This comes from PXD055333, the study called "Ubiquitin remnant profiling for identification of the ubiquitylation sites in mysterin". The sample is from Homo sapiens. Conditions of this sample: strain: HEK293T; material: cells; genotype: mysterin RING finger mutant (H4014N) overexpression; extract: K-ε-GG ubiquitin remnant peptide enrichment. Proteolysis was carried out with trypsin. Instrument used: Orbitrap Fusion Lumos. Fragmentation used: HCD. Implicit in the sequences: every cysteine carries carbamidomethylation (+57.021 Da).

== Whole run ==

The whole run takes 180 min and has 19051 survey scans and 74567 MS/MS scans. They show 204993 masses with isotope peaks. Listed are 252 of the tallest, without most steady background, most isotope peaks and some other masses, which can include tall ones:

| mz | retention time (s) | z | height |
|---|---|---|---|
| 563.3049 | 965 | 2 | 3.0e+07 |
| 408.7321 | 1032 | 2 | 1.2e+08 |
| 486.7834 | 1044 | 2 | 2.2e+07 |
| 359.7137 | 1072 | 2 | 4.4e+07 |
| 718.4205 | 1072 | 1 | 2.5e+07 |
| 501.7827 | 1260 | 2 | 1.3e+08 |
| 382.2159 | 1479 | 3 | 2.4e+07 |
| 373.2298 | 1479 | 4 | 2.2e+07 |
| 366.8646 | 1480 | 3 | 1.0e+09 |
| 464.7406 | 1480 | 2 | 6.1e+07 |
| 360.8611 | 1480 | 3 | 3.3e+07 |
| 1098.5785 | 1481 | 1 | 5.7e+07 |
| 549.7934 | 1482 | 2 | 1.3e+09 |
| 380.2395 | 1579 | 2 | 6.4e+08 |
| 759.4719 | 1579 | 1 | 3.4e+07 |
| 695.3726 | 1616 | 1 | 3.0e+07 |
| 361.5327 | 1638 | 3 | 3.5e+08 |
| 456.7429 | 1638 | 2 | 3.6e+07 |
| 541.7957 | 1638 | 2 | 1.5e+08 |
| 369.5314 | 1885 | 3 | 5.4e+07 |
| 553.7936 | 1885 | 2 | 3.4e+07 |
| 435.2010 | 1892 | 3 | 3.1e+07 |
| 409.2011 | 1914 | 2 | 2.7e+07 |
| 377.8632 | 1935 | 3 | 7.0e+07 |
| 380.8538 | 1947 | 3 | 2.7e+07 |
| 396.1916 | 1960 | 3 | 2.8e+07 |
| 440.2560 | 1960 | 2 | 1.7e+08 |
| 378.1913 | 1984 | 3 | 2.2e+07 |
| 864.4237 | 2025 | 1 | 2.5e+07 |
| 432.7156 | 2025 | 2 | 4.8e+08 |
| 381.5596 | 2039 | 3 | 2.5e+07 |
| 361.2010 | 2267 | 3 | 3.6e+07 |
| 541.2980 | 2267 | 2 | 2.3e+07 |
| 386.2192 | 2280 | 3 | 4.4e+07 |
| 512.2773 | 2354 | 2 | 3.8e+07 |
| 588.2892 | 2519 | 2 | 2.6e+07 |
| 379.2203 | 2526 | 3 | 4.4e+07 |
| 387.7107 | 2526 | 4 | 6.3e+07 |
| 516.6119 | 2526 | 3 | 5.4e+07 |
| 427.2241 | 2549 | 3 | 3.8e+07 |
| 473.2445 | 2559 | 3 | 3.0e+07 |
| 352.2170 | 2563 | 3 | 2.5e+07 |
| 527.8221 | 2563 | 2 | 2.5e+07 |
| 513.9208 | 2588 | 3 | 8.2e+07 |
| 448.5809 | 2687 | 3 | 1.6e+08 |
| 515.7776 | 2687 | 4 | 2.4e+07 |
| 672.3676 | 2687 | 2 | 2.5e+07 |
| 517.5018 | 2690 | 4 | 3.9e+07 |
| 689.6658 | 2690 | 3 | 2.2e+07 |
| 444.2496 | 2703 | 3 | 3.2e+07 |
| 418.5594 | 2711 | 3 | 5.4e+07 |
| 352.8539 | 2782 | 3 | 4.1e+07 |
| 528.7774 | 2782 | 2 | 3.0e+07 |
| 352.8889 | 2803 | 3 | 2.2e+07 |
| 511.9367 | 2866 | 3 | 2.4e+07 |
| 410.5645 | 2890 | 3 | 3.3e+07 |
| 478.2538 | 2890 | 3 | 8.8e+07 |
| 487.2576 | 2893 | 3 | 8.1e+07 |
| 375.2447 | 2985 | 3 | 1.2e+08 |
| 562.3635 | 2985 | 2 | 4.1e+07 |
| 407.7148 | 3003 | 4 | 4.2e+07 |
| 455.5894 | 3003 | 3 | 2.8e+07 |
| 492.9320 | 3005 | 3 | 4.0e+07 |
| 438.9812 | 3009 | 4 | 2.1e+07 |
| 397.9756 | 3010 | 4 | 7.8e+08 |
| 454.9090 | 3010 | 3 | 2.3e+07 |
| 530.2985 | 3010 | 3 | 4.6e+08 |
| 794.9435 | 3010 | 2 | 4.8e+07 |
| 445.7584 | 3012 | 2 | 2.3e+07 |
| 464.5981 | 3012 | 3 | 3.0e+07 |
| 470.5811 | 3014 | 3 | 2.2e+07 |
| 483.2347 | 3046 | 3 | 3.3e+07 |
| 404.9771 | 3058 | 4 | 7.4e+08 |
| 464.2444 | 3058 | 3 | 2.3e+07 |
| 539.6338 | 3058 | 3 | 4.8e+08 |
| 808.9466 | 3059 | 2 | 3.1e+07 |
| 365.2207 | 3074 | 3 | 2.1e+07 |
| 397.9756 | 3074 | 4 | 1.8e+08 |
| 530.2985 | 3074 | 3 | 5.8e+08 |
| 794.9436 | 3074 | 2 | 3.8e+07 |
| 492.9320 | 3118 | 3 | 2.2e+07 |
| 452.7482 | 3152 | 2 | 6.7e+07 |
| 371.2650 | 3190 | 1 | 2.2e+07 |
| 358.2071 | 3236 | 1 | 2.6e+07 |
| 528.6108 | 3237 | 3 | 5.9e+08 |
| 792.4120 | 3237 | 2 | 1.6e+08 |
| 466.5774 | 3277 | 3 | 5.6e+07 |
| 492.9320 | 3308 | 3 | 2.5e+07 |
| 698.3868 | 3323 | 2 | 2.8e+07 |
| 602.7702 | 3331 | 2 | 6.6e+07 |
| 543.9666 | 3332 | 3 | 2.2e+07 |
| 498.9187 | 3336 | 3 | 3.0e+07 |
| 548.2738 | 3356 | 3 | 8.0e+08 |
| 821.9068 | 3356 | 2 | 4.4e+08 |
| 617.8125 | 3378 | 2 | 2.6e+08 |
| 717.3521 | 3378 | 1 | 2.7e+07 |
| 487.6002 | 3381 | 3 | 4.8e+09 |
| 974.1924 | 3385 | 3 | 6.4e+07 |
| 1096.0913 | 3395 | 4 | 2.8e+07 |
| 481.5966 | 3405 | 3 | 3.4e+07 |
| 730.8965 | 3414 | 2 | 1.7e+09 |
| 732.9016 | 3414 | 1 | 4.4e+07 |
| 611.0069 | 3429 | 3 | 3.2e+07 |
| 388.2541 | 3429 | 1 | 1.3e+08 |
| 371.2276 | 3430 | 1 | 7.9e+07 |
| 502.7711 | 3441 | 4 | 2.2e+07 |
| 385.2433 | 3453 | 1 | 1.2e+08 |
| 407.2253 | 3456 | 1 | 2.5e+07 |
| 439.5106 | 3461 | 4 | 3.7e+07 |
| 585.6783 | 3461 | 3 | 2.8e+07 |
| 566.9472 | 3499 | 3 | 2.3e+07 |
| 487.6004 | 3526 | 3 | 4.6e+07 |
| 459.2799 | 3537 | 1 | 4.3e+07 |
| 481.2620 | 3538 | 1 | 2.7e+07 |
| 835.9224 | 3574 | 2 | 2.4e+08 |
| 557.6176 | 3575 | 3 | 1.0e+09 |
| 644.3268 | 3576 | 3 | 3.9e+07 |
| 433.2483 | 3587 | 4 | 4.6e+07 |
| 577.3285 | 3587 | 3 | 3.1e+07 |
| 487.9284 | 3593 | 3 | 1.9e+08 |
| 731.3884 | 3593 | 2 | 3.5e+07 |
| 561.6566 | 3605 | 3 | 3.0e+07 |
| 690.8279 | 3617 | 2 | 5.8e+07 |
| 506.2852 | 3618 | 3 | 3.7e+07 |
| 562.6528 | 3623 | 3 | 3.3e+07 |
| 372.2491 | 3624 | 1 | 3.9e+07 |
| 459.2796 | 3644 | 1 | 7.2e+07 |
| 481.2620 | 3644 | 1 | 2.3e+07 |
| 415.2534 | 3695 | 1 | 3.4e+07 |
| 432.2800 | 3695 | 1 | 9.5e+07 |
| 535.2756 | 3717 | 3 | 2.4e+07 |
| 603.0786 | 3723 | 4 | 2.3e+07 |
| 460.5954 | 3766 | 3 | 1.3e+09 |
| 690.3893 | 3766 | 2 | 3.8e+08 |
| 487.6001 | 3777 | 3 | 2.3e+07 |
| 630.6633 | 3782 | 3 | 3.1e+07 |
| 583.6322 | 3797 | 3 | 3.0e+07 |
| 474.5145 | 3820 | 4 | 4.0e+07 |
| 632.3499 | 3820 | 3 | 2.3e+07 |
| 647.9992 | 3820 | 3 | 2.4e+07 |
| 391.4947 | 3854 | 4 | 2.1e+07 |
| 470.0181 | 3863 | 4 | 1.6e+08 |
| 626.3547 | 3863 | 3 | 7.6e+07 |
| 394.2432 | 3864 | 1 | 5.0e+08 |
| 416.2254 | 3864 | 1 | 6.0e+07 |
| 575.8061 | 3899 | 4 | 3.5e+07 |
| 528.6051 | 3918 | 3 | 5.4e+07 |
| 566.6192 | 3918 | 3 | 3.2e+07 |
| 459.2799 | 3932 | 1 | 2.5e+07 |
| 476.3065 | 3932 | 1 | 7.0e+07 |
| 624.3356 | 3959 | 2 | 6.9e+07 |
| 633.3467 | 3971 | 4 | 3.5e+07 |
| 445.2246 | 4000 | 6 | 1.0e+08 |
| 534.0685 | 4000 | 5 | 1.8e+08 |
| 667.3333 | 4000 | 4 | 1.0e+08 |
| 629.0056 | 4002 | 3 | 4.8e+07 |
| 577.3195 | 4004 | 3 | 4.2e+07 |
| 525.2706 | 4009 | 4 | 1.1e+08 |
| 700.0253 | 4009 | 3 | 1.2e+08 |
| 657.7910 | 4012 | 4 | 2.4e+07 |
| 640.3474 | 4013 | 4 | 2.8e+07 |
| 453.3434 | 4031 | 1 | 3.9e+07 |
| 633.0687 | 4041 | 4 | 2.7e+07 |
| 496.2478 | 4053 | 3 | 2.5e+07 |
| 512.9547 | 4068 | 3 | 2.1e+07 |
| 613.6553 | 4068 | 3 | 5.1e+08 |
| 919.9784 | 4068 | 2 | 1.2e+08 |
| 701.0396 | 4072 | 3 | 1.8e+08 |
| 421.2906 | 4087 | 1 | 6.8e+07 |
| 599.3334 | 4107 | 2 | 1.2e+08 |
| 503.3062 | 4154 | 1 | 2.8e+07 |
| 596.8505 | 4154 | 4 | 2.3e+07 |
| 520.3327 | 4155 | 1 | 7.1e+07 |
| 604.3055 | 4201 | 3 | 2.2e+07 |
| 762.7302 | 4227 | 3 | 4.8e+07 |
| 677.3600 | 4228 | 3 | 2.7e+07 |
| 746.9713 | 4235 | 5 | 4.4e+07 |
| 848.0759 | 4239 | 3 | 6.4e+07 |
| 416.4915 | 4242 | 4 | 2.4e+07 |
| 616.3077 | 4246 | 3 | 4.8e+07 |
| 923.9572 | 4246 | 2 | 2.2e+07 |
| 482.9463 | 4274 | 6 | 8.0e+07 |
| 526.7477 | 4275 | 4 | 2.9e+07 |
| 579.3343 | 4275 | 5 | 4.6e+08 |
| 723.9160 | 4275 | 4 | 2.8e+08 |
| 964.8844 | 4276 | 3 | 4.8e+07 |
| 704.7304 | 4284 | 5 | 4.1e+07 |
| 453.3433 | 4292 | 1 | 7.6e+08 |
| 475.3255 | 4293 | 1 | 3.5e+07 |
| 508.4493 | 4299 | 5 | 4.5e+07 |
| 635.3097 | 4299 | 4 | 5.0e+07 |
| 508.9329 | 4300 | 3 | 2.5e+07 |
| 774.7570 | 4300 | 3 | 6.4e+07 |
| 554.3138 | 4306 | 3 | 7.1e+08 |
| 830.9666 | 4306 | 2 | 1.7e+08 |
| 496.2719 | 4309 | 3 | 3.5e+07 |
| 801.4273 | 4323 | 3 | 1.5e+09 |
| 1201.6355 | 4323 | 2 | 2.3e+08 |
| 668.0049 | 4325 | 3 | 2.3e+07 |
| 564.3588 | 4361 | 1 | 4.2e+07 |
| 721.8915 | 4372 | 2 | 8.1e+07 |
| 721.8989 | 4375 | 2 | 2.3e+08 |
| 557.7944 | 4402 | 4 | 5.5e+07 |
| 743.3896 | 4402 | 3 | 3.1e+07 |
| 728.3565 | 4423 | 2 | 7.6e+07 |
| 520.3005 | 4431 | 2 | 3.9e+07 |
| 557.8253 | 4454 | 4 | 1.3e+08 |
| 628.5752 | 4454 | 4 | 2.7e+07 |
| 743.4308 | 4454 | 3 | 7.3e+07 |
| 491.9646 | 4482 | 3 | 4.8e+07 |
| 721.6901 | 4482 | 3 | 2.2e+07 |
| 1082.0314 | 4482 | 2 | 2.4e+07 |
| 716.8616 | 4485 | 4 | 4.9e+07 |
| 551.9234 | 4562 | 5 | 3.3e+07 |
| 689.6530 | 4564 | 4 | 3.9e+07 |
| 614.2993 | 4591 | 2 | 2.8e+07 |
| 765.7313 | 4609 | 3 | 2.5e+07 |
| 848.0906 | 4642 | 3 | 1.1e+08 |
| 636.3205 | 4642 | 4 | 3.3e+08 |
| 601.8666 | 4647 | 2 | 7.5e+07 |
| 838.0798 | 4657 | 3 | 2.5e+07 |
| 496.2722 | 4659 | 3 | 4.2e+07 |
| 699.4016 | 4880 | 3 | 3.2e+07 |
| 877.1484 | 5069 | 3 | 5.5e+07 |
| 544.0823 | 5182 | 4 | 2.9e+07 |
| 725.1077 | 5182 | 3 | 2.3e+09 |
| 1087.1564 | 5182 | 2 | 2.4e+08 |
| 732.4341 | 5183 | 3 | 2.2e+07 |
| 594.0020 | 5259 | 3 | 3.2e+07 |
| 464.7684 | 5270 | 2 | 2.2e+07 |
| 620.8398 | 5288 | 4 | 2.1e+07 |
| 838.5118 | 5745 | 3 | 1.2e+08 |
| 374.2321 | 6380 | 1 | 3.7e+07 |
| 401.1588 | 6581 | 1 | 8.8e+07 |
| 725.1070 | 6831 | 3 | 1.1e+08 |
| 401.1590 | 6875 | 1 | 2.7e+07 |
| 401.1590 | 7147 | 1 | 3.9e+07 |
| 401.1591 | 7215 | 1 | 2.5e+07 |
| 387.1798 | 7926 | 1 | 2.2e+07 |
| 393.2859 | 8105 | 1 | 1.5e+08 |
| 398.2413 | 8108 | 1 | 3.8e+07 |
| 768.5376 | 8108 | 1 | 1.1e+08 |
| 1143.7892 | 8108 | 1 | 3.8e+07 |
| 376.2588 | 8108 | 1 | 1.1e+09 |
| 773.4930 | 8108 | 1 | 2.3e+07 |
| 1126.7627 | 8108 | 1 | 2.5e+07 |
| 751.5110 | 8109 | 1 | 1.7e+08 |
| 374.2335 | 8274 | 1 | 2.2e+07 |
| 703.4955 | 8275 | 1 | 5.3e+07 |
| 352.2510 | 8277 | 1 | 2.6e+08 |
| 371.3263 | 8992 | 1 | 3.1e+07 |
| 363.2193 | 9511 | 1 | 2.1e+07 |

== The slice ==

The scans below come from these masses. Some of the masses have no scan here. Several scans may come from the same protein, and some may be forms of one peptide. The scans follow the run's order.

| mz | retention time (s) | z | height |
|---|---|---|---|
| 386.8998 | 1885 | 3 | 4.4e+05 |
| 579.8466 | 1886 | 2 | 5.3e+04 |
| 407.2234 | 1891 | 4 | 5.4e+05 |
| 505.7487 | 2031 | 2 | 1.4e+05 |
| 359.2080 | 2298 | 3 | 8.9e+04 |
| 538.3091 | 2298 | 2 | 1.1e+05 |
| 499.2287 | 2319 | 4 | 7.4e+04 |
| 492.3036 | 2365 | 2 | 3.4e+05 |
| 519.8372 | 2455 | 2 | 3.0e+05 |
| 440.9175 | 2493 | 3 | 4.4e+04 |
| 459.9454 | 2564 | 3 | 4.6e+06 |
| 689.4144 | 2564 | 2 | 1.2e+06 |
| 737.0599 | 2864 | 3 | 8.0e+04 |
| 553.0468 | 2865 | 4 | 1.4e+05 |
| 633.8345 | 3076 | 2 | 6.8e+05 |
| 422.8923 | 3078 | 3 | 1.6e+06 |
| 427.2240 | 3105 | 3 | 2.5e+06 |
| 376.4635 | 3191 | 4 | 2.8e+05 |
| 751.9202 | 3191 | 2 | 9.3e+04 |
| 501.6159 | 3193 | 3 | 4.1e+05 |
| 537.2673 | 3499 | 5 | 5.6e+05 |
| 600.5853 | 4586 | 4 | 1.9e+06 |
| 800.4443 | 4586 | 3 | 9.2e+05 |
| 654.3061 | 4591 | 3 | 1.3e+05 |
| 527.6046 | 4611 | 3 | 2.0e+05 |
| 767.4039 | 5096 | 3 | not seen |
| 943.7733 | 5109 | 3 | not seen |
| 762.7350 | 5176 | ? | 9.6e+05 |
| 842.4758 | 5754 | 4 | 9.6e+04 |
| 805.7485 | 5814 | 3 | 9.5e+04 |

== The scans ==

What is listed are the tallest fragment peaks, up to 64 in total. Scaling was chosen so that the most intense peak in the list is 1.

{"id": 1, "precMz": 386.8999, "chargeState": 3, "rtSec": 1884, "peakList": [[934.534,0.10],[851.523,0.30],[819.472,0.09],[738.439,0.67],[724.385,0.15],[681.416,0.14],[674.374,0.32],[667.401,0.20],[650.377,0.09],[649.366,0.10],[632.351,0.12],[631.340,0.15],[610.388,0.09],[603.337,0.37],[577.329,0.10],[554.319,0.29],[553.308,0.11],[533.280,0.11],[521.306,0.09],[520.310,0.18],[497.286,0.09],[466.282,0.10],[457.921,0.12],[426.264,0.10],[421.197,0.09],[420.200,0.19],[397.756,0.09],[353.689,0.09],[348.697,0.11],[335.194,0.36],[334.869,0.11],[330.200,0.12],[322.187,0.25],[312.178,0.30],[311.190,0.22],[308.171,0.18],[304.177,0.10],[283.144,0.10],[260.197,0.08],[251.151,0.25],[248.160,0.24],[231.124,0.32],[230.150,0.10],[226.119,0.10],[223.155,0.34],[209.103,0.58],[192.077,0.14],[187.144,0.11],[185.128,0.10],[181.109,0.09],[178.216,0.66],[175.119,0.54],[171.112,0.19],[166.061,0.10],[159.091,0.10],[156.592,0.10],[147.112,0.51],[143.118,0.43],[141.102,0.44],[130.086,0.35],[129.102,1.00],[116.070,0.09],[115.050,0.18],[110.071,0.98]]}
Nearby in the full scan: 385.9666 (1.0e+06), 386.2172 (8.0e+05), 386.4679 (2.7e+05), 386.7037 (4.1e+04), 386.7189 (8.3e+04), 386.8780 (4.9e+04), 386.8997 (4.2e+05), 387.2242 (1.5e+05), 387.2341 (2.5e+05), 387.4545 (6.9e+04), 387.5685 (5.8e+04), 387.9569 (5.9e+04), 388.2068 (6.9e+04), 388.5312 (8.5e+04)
Peptide call: VAHLALK(+114.04)HR
Conf.: near certain
Source protein: 26S proteasome non-ATPase regulatory subunit 4 (PSMD4, P55036) (or a close relative)
Fragment matches:
immonium H: 110.071
a2: 143.118
y2^2: 156.592
b2: 171.112
y1: 175.119
b3: 308.171
y2: 312.178
internal AHL: 322.187
y7^3: 330.200
y6^2: 426.264
y3: 554.319
y4-NH3: 650.377
y4: 667.401
y5: 738.439
y6: 851.523

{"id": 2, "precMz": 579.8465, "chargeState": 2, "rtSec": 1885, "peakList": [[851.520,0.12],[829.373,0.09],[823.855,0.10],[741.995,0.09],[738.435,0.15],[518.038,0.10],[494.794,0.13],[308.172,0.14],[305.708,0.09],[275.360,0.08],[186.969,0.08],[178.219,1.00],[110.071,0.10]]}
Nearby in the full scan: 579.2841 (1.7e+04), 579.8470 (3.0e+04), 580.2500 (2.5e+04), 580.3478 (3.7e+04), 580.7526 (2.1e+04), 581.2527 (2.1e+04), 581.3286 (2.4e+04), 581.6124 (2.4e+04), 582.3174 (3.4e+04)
Same neutral mass as scan 1, in a different charge state and at about the same time. Shared peaks include that scan's b3, y5 and y6.
Peptide call: VAHLALK(+114.04)HR
Conf.: very likely
Source protein: 26S proteasome non-ATPase regulatory subunit 4 (PSMD4, P55036) (or a close relative)
Fragment matches:
immonium H: 110.071
b3: 308.172
y7^2: 494.794
y5: 738.435
y6: 851.520

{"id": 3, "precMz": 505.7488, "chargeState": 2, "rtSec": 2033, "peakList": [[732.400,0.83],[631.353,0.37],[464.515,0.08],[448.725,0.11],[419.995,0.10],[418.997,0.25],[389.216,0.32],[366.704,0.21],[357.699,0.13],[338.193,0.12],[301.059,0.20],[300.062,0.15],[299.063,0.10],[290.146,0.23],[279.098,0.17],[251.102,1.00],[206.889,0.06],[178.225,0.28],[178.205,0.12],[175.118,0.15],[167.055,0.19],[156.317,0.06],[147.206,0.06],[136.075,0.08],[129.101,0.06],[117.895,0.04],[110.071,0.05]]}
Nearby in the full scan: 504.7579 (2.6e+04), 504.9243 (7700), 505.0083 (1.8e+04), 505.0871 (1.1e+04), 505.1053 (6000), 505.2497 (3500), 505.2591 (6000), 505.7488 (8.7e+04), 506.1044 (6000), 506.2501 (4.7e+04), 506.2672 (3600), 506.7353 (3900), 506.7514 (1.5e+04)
Peptide call: DYTK(+114.04)VDR
Conf.: near certain
Source protein: S-adenosylmethionine synthase isoform type-2 (MAT2A, P31153) (or a close relative)
Fragment matches:
immonium Y: 136.075
y1: 175.118
a2: 251.102
b2: 279.098
y2: 290.146
y5-H2O^2: 357.699
y5^2: 366.704
y3: 389.216
y4: 631.353
y5: 732.400

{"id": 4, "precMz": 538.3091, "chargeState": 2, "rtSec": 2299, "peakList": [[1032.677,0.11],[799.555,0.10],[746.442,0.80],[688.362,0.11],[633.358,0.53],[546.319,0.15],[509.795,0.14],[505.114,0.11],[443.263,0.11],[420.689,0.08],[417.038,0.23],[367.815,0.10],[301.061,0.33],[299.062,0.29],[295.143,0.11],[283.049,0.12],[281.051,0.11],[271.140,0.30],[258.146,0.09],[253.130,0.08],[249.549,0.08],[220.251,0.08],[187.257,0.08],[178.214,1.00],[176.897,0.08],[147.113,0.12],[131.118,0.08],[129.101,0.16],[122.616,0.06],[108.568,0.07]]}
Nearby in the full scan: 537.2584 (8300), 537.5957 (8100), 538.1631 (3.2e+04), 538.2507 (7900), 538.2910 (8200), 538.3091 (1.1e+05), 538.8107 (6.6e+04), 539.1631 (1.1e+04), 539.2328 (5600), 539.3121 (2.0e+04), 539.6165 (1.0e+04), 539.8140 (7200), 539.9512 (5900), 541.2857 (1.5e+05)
Peptide call: SK(+114.04)LSSALQK
Conf.: near certain
Source protein: Tuftelin-interacting protein 11 (TFIP11, Q9UBB9)
Fragment matches:
y1-H2O: 129.101
y1: 147.113
y2-NH3: 258.146
b3: 443.263
y6: 633.358
b6: 688.362
y7: 746.442

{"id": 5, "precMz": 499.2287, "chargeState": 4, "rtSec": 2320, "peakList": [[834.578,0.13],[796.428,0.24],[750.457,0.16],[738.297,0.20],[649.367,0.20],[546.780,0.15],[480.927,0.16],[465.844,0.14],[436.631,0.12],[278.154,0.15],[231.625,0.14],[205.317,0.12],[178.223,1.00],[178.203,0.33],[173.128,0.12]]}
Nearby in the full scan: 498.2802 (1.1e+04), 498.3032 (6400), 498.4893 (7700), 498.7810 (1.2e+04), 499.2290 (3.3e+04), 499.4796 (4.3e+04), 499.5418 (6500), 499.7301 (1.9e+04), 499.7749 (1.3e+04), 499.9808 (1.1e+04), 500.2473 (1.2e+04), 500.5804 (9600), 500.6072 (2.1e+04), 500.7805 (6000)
Peptide call: NK(+114.04)DEKYNHIDESEMK
Conf.: long shot
Next best: NKDEK(+114.04)YNHIDESEMK - long shot
Positional isomers that this scan does not fully resolve.
Source protein: Heat shock protein 105 kDa (HSPH1, Q92598), if the peptide is right
Fragment matches under the best match:
y2: 278.154
y6: 738.297

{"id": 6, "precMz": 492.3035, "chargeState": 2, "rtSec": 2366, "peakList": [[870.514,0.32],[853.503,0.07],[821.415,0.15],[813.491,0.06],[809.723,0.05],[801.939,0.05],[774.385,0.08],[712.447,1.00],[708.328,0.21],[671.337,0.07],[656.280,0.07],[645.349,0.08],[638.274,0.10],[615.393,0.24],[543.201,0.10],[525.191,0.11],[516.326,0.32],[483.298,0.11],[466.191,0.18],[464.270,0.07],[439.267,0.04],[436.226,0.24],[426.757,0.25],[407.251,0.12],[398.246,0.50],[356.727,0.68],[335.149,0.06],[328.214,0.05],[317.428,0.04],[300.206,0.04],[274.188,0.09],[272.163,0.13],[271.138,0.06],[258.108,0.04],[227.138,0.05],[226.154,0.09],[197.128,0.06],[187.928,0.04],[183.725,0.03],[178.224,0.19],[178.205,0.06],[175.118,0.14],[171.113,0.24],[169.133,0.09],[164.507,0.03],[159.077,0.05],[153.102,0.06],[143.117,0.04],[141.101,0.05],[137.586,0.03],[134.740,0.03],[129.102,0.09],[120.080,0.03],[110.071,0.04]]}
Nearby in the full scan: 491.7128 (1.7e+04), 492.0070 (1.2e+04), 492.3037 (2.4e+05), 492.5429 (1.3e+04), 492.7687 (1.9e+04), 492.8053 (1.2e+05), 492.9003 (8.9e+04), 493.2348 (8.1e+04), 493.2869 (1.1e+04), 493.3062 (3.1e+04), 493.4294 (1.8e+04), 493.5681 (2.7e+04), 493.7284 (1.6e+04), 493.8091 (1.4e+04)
Peptide call: IGTPVK(+114.04)VR
Conf.: near certain
Source protein: Heat shock protein 105 kDa (HSPH1, Q92598)
Fragment matches:
a2: 143.117
b2-H2O: 153.102
internal GT: 159.077
internal PV-CO: 169.133
b2: 171.113
y1: 175.118
internal PV: 197.128
b3: 272.163
y2: 274.188
y5^2: 356.727
y6-H2O^2: 398.246
y6^2: 407.251
y7-H2O^2: 426.757
internal PVK(+114.04): 439.267
precursor-H2O^2: 483.298
y3: 516.326
y4: 615.393
y5: 712.447
y6: 813.491
y7: 870.514

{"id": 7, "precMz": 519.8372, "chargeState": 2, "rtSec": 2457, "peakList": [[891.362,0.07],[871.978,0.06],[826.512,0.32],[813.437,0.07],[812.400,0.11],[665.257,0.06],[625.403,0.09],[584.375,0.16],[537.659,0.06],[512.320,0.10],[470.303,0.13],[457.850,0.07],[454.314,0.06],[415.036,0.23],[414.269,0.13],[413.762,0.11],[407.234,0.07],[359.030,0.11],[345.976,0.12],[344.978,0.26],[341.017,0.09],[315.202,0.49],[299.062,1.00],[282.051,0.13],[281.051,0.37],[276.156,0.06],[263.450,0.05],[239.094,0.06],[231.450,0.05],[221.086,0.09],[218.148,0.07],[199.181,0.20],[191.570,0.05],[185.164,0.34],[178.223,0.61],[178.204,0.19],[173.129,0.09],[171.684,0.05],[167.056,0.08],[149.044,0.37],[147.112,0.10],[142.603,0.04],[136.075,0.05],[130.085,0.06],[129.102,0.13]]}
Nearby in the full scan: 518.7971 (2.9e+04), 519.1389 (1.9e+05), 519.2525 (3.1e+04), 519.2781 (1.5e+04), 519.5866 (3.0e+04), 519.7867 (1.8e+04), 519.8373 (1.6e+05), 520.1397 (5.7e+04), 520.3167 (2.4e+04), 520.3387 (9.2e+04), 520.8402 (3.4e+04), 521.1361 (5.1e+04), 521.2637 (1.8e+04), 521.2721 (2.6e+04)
Peptide call: VIK(+114.04)AVVPAK
Conf.: near certain
Source protein: S-adenosylmethionine synthase isoform type-2 (MAT2A, P31153)
Fragment matches:
y1-H2O: 129.102
y1-NH3: 130.085
y1: 147.112
a2: 185.164
y2: 218.148
y3: 315.202
y7^2: 413.762
y4: 414.269
y8^2: 470.303
internal K(+114.04)AVV: 512.320
y6: 584.375
b5: 625.403
y7: 826.512

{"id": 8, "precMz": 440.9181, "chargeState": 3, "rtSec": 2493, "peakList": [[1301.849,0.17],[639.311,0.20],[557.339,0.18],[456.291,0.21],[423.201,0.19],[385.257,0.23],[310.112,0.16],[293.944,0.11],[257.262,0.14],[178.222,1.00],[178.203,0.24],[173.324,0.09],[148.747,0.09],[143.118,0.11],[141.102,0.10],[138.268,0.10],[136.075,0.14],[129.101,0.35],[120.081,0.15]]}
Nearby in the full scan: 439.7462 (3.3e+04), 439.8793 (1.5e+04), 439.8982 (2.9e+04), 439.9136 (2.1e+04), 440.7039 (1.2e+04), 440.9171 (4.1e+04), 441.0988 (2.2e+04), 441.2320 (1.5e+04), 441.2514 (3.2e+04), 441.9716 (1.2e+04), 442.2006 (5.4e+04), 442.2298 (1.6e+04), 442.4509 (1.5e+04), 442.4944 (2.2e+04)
Peptide call: DGHLVK(+114.04)TAPLR
Conf.: near certain
Source protein: Neurobeachin-like protein 2 (NBEAL2, Q6ZNJ1)
Fragment matches:
b3: 310.112
y3: 385.257
b4: 423.201
y4: 456.291
y5: 557.339

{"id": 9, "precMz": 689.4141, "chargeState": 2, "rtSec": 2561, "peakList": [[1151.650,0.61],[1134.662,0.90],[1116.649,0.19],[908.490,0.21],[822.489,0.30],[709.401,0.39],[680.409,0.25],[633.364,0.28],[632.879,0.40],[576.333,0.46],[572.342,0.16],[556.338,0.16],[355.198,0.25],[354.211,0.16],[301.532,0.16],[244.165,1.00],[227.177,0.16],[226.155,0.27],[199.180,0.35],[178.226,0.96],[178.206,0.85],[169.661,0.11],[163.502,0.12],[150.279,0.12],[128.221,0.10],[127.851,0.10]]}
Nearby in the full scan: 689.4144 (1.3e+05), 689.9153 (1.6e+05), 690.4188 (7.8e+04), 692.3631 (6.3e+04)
Peptide call: ILSK(+114.04)LHTVQPK
Conf.: near certain
Source protein: 26S proteasome non-ATPase regulatory subunit 4 (PSMD4, P55036) (or a close relative)
Fragment matches:
a2: 199.180
y2-H2O: 226.155
b2: 227.177
y2: 244.165
y6^2: 355.198
b4: 556.338
y5: 572.342
y9^2: 576.333
y10^2: 632.879
precursor-H2O^2: 680.409
y6: 709.401
y7: 822.489
b9-H2O: 1116.649
b9: 1134.662
y9: 1151.650

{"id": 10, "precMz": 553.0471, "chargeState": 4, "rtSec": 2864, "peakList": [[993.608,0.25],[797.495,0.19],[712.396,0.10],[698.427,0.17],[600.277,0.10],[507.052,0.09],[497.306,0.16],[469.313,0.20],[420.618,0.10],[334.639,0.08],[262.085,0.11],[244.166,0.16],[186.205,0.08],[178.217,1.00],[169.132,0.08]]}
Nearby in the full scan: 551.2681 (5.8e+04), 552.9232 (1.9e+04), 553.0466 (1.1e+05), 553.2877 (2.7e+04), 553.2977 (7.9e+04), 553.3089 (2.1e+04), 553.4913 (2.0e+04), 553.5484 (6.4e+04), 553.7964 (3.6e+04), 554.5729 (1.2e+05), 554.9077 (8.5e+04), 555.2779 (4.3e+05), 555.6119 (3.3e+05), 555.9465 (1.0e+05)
Peptide call: IK(+114.04)ELNNTCEPVVTQPKPK
Conf.: very likely
Source protein: Heat shock protein 105 kDa (HSPH1, Q92598)
Fragment matches:
y2: 244.166
internal TC: 262.085
y4: 469.313
y9^2: 497.306
b9-NH3^2: 600.277
y6: 698.427
b5: 712.396
y7: 797.495
y9: 993.608

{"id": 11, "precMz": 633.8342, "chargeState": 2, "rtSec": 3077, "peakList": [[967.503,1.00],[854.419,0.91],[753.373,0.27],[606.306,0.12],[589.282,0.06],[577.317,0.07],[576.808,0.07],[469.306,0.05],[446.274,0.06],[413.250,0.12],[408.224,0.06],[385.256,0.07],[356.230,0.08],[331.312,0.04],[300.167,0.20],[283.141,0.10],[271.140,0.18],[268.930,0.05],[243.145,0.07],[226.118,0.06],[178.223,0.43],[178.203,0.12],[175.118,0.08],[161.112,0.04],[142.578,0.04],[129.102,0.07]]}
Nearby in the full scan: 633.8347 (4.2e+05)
Peptide call: GK(+114.04)ITFCTGIR
Conf.: near certain
Source protein: 26S proteasome non-ATPase regulatory subunit 4 (PSMD4, P55036)
Fragment matches:
y1: 175.118
b2-NH3: 283.141
b2: 300.167
internal K(+114.04)I: 356.230
a3: 385.256
b3: 413.250
y4: 446.274
y5-NH3: 589.282
y5: 606.306
y6: 753.373
y7: 854.419
y8: 967.503

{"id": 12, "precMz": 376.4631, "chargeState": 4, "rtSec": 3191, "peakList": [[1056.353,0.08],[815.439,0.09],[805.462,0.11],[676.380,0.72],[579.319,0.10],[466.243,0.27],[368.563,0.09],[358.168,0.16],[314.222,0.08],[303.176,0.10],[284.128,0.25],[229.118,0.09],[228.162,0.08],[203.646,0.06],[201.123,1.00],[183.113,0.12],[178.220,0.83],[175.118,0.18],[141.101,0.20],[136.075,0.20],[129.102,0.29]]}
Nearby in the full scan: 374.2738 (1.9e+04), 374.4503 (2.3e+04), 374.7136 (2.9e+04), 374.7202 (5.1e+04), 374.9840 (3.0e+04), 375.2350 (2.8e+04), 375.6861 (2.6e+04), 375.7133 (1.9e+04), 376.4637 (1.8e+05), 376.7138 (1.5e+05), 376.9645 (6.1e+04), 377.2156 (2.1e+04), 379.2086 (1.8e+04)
Peptide call: DLDLKK(+114.04)PIYQR
Conf.: toss-up
Next best: DLDLK(+114.04)KPIYQR - toss-up
Positional isomers that this scan does not fully resolve.
Source protein: S-adenosylmethionine synthase isoform type-2 (MAT2A, P31153)
Fragment matches under the best match:
immonium Y: 136.075
y1: 175.118
a2: 201.123
b2: 229.118
y2: 303.176
y3: 466.243
y4: 579.319
y5: 676.380

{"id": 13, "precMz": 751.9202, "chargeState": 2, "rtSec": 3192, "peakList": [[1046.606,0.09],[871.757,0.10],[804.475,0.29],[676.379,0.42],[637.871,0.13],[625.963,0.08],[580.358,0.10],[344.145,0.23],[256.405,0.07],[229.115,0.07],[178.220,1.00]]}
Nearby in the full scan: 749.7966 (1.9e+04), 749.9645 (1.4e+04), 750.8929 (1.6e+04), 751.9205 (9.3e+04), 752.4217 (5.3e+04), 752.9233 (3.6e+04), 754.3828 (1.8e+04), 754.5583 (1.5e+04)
Peptide call: DLDLK(+114.04)KPIYQR
Conf.: near certain
Source protein: S-adenosylmethionine synthase isoform type-2 (MAT2A, P31153)
Fragment matches:
b2: 229.115
b3: 344.145
y8^2: 580.358
y9^2: 637.871
y5: 676.379
y6: 804.475
y7: 1046.606

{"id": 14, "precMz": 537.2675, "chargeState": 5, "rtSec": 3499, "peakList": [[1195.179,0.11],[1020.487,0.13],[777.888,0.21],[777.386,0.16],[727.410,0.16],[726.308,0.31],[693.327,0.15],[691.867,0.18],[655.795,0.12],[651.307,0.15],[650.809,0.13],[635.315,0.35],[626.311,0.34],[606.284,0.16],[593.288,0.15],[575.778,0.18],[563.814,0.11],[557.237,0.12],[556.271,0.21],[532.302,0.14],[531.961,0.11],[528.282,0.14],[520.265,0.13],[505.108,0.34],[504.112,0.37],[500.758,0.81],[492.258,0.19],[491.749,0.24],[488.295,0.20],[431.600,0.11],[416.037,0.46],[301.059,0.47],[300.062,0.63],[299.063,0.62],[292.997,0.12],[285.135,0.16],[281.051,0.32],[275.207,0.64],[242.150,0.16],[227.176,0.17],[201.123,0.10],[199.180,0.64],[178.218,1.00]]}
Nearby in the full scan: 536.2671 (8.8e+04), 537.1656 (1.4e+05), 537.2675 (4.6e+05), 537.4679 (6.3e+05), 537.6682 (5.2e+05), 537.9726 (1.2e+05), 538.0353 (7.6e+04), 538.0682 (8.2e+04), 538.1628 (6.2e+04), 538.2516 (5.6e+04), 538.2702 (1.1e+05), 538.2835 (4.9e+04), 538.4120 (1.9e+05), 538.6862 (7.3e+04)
Peptide call: none found

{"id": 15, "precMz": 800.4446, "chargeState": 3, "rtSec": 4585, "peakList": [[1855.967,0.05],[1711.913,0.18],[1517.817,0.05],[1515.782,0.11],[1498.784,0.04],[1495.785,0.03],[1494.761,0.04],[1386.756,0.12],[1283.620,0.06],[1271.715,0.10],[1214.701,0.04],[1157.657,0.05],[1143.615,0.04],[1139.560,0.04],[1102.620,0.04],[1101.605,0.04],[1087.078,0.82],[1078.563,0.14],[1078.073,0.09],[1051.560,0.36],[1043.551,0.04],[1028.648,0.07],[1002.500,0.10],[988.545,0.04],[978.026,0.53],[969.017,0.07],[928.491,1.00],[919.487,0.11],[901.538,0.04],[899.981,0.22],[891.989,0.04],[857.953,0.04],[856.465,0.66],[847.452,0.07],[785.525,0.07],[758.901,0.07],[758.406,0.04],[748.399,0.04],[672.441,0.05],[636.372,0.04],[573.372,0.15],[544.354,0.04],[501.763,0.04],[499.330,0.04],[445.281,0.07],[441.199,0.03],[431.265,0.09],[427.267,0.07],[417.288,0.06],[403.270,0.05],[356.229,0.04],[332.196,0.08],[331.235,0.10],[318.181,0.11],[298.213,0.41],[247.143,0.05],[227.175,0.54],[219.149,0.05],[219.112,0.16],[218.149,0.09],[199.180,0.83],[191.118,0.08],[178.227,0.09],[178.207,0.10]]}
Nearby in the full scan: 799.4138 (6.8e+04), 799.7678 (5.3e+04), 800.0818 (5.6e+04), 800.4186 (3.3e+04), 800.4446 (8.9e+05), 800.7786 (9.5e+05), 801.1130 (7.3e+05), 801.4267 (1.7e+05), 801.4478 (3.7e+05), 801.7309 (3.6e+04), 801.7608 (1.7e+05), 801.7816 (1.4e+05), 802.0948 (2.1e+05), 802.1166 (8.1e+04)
Peptide call: IIAFVGSPVEDNEKDLVK(+114.04)LAK
Conf.: near certain
Source protein: 26S proteasome non-ATPase regulatory subunit 4 (PSMD4, P55036)
Fragment matches:
internal AF-CO: 191.118
a2: 199.180
y2: 218.149
internal AF: 219.112
internal FV-CO: 219.149
b2: 227.175
internal FV: 247.143
b3: 298.213
internal AFV: 318.181
y3: 331.235
internal IAF: 332.196
internal K(+114.04)L: 356.229
a4: 417.288
b4-H2O: 427.267
internal IAFV: 431.265
internal PVED: 441.199
b4: 445.281
b5: 544.354
y4: 573.372
y10^2: 636.372
y5: 672.441
y12^2: 758.406
y12^2+i: 758.901
y6: 785.525
y14-H2O^2: 847.452
y14^2: 856.465
y15^2: 899.981
y16-H2O^2: 919.487
y16^2: 928.491
y17-H2O^2: 969.017
y17^2: 978.026
y8: 1028.648
y18^2: 1051.560
y19-H2O^2: 1078.073
y19-NH3^2: 1078.563
y19^2: 1087.078
y20^2: 1143.615
y11: 1386.756
y12-NH3: 1498.784
y14: 1711.913
y16: 1855.967

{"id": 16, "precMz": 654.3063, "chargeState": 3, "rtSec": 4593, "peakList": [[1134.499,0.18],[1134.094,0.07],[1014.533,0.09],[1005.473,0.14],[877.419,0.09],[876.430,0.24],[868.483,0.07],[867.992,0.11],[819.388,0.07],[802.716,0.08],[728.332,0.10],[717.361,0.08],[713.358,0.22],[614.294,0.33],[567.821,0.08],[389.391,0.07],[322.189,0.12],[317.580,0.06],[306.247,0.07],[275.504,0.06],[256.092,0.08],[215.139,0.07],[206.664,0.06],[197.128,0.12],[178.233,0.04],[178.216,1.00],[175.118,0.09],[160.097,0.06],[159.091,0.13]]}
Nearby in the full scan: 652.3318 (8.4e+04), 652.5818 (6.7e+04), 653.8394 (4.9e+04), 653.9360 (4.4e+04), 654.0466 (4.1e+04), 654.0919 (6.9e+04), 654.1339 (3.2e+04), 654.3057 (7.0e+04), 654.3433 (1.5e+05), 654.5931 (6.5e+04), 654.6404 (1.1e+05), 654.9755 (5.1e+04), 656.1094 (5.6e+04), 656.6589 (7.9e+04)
Peptide call: NDAK(+114.04)NAVEEYVYEFR
Conf.: near certain
Source protein: Heat shock protein 105 kDa (HSPH1, Q92598)
Fragment matches:
y1: 175.118
y2: 322.189
y4: 614.294
y5: 713.358
b6: 728.332
y6: 876.430
y7: 1005.473
y8: 1134.499

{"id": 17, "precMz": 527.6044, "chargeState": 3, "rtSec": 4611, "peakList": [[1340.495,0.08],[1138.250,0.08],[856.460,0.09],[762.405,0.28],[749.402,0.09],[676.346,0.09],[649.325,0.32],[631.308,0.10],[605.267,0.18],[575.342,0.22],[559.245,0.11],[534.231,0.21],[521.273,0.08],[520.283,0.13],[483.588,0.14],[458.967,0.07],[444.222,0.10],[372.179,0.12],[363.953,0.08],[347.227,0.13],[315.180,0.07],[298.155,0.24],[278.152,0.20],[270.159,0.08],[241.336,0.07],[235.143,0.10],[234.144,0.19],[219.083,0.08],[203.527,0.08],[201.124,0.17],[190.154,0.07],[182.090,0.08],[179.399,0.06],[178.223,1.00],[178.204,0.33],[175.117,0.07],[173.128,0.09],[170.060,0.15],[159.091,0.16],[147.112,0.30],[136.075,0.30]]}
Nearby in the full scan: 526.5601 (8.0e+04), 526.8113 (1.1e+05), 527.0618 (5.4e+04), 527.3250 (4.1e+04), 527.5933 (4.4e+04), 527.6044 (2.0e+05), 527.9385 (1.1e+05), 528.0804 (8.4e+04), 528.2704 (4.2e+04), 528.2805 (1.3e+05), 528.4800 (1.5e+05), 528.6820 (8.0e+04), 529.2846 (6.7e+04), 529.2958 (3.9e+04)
Peptide call: QAYVDK(+114.04)LEELMK
Conf.: very likely
Source protein: Heat shock protein 105 kDa (HSPH1, Q92598)
Fragment matches:
immonium Y: 136.075
y1: 147.112
b2-H2O: 182.090
y2: 278.152
internal LEE: 372.179
b4-H2O: 444.222
y4: 520.283
b5-H2O: 559.245
y5-H2O: 631.308
y5: 649.325
y6: 762.405

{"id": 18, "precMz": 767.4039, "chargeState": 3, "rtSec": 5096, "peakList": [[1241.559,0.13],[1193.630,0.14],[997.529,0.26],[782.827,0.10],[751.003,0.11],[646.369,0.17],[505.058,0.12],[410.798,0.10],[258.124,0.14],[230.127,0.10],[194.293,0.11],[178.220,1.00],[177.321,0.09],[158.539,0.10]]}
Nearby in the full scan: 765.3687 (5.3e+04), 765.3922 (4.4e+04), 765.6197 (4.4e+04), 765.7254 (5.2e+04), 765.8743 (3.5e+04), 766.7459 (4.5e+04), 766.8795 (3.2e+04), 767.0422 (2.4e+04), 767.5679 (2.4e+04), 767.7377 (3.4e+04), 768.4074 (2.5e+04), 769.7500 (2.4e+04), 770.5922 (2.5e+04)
Peptide call: AWLK(+114.04)EHVEPVFGFPQFVR
Conf.: toss-up
Source protein: Ribonuclease H2 subunit A (RNASEH2A, O75792), if the peptide is right
Fragment matches:
a2: 230.127
b2: 258.124
y5: 646.369
y8: 997.529
y10: 1193.630

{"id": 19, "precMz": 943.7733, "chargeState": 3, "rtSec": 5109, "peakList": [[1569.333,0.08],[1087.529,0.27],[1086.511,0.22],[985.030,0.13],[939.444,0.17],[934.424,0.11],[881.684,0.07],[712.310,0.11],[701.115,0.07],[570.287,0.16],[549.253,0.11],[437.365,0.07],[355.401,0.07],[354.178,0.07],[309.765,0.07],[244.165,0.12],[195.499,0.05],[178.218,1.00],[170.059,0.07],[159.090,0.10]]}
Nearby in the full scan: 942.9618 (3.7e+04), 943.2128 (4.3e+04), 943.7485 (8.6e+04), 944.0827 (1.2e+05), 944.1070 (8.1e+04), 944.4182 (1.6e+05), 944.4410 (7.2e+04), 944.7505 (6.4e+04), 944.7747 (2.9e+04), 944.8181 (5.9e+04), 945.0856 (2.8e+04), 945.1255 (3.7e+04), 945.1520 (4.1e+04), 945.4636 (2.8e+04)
Peptide call: WQFVEK(+114.04)LQDLDTDYGSGYPNDPK
Conf.: toss-up
Source protein: Ribonuclease H2 subunit A (RNASEH2A, O75792), if the peptide is right
Fragment matches:
immonium W: 159.090
y2: 244.165
y10^2: 549.253
y5: 570.287
y9: 934.424
b14-H2O^2: 939.444

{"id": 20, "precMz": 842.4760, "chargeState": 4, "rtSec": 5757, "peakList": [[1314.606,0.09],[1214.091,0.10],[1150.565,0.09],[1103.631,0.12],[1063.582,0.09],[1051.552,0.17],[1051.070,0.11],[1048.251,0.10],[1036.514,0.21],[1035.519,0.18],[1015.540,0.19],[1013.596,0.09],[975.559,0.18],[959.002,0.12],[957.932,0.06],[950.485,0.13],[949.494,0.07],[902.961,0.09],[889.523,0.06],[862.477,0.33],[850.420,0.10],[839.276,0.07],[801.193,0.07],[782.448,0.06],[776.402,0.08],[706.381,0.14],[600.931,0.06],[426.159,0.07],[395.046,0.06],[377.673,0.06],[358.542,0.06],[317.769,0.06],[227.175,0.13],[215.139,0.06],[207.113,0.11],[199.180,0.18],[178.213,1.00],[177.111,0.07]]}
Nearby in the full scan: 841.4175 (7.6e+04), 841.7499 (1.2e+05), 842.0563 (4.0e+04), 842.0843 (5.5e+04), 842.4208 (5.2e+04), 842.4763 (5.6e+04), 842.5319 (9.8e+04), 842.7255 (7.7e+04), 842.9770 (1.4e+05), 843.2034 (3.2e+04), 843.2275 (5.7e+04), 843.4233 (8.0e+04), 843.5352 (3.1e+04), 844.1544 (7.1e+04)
Peptide call: LLLETCQNELKPGSVLLLK(+114.04)QIGVFSPSLR
Conf.: toss-up
Next best: LLLETCQNELK(+114.04)PGSVLLLKQIGVFSPSLR - long shot
Positional isomers that this scan does not fully resolve.
Source protein: Homologous recombination OB-fold protein (HROB, Q8N3J3), if the peptide is right
Fragment matches under the best match:
a2: 199.180
b2: 227.175
y6: 706.381
y8: 862.477
y9: 975.559

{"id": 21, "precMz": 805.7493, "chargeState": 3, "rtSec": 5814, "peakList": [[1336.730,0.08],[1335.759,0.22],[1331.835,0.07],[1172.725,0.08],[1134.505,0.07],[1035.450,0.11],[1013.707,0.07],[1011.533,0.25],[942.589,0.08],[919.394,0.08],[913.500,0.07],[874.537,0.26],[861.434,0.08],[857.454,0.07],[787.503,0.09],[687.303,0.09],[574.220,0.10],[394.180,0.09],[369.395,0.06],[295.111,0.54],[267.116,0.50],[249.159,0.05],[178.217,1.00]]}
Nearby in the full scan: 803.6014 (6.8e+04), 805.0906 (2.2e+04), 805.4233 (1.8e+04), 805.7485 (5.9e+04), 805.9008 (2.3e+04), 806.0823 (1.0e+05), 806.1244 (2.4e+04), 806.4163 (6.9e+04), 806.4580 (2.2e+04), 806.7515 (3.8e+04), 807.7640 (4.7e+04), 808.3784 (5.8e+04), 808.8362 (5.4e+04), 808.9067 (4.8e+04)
Peptide call: MYVPMTEDIYNAISAKTLK(+114.04)L
Conf.: toss-up
Next best: MYVPMTEDIYNAISAK(+114.04)TLKL - toss-up
Positional isomers that this scan does not fully resolve.
Source protein: Long-chain fatty acid transport protein 2 (SLC27A2, O14975)
Fragment matches under the best match:
a2: 267.116
b2: 295.111
b3: 394.180
internal PMTED: 574.220
internal PMTEDI: 687.303
y6: 787.503
y7: 874.537
y17^2: 1011.533
y11: 1335.759

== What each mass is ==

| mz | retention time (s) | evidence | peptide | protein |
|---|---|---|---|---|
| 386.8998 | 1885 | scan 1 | VAHLALK(+114.04)HR | PSMD4 (or a close relative) |
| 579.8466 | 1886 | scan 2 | VAHLALK(+114.04)HR | PSMD4 (or a close relative) |
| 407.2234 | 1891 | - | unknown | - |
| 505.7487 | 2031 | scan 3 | DYTK(+114.04)VDR | MAT2A (or a close relative) |
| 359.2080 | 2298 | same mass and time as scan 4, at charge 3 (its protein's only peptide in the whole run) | SK(+114.04)LSSALQK | TFIP11 (rests on one peptide) |
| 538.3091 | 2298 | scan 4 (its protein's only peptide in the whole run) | SK(+114.04)LSSALQK | TFIP11 (rests on one peptide) |
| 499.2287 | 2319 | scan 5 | NK(+114.04)DEKYNHIDESEMK (only a guess) | HSPH1, if the peptide is right |
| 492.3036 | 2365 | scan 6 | IGTPVK(+114.04)VR | HSPH1 |
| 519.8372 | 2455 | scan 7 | VIK(+114.04)AVVPAK | MAT2A |
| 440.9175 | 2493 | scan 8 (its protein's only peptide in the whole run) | DGHLVK(+114.04)TAPLR | NBEAL2 (rests on one peptide) |
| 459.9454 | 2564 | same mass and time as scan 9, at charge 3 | ILSK(+114.04)LHTVQPK | PSMD4 (or a close relative) |
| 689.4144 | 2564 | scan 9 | ILSK(+114.04)LHTVQPK | PSMD4 (or a close relative) |
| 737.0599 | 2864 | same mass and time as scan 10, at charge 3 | IK(+114.04)ELNNTCEPVVTQPKPK | HSPH1 |
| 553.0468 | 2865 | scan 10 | IK(+114.04)ELNNTCEPVVTQPKPK | HSPH1 |
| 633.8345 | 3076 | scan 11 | GK(+114.04)ITFCTGIR | PSMD4 |
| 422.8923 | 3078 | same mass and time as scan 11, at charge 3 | GK(+114.04)ITFCTGIR | PSMD4 |
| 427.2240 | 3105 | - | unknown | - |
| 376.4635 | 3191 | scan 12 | DLDLKK(+114.04)PIYQR (site uncertain) | MAT2A |
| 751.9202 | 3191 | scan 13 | DLDLK(+114.04)KPIYQR | MAT2A |
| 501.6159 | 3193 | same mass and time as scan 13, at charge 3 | DLDLK(+114.04)KPIYQR | MAT2A |
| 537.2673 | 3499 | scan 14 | unknown | - |
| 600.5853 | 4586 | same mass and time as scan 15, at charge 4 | IIAFVGSPVEDNEKDLVK(+114.04)LAK | PSMD4 |
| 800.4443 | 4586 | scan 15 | IIAFVGSPVEDNEKDLVK(+114.04)LAK | PSMD4 |
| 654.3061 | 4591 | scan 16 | NDAK(+114.04)NAVEEYVYEFR | HSPH1 |
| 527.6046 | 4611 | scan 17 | QAYVDK(+114.04)LEELMK | HSPH1 |
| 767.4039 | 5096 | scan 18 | AWLK(+114.04)EHVEPVFGFPQFVR (uncertain) | RNASEH2A, if the peptide is right |
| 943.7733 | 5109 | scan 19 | WQFVEK(+114.04)LQDLDTDYGSGYPNDPK (uncertain) | RNASEH2A, if the peptide is right |
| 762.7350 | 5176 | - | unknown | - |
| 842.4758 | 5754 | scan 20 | LLLETCQNELKPGSVLLLK(+114.04)QIGVFSPSLR (uncertain) | HROB, if the peptide is right |
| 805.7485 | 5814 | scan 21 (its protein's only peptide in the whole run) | MYVPMTEDIYNAISAKTLK(+114.04)L (site uncertain) | SLC27A2 (rests on one peptide) |

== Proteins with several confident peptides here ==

- Scans 1, 2, 9, 11 and 15: 4 peptides of 26S proteasome non-ATPase regulatory subunit 4 (PSMD4, P55036). These scans cover residues 71-100 and 109-129 of its 377 residues. 2 of the peptides could also come from a close relative.
- Scans 3, 7, 12 and 13: 3 peptides of S-adenosylmethionine synthase isoform type-2 (MAT2A, P31153). These scans cover residues 226-234, 286-292 and 363-373 of its 395 residues. 1 of the peptides could also come from a close relative.
- Scans 6, 10, 16 and 17: 4 peptides of Heat shock protein 105 kDa (HSPH1, Q92598). These scans cover residues 632-646, 686-705 and 789-806 of its 858 residues. Scan 5 may belong here too.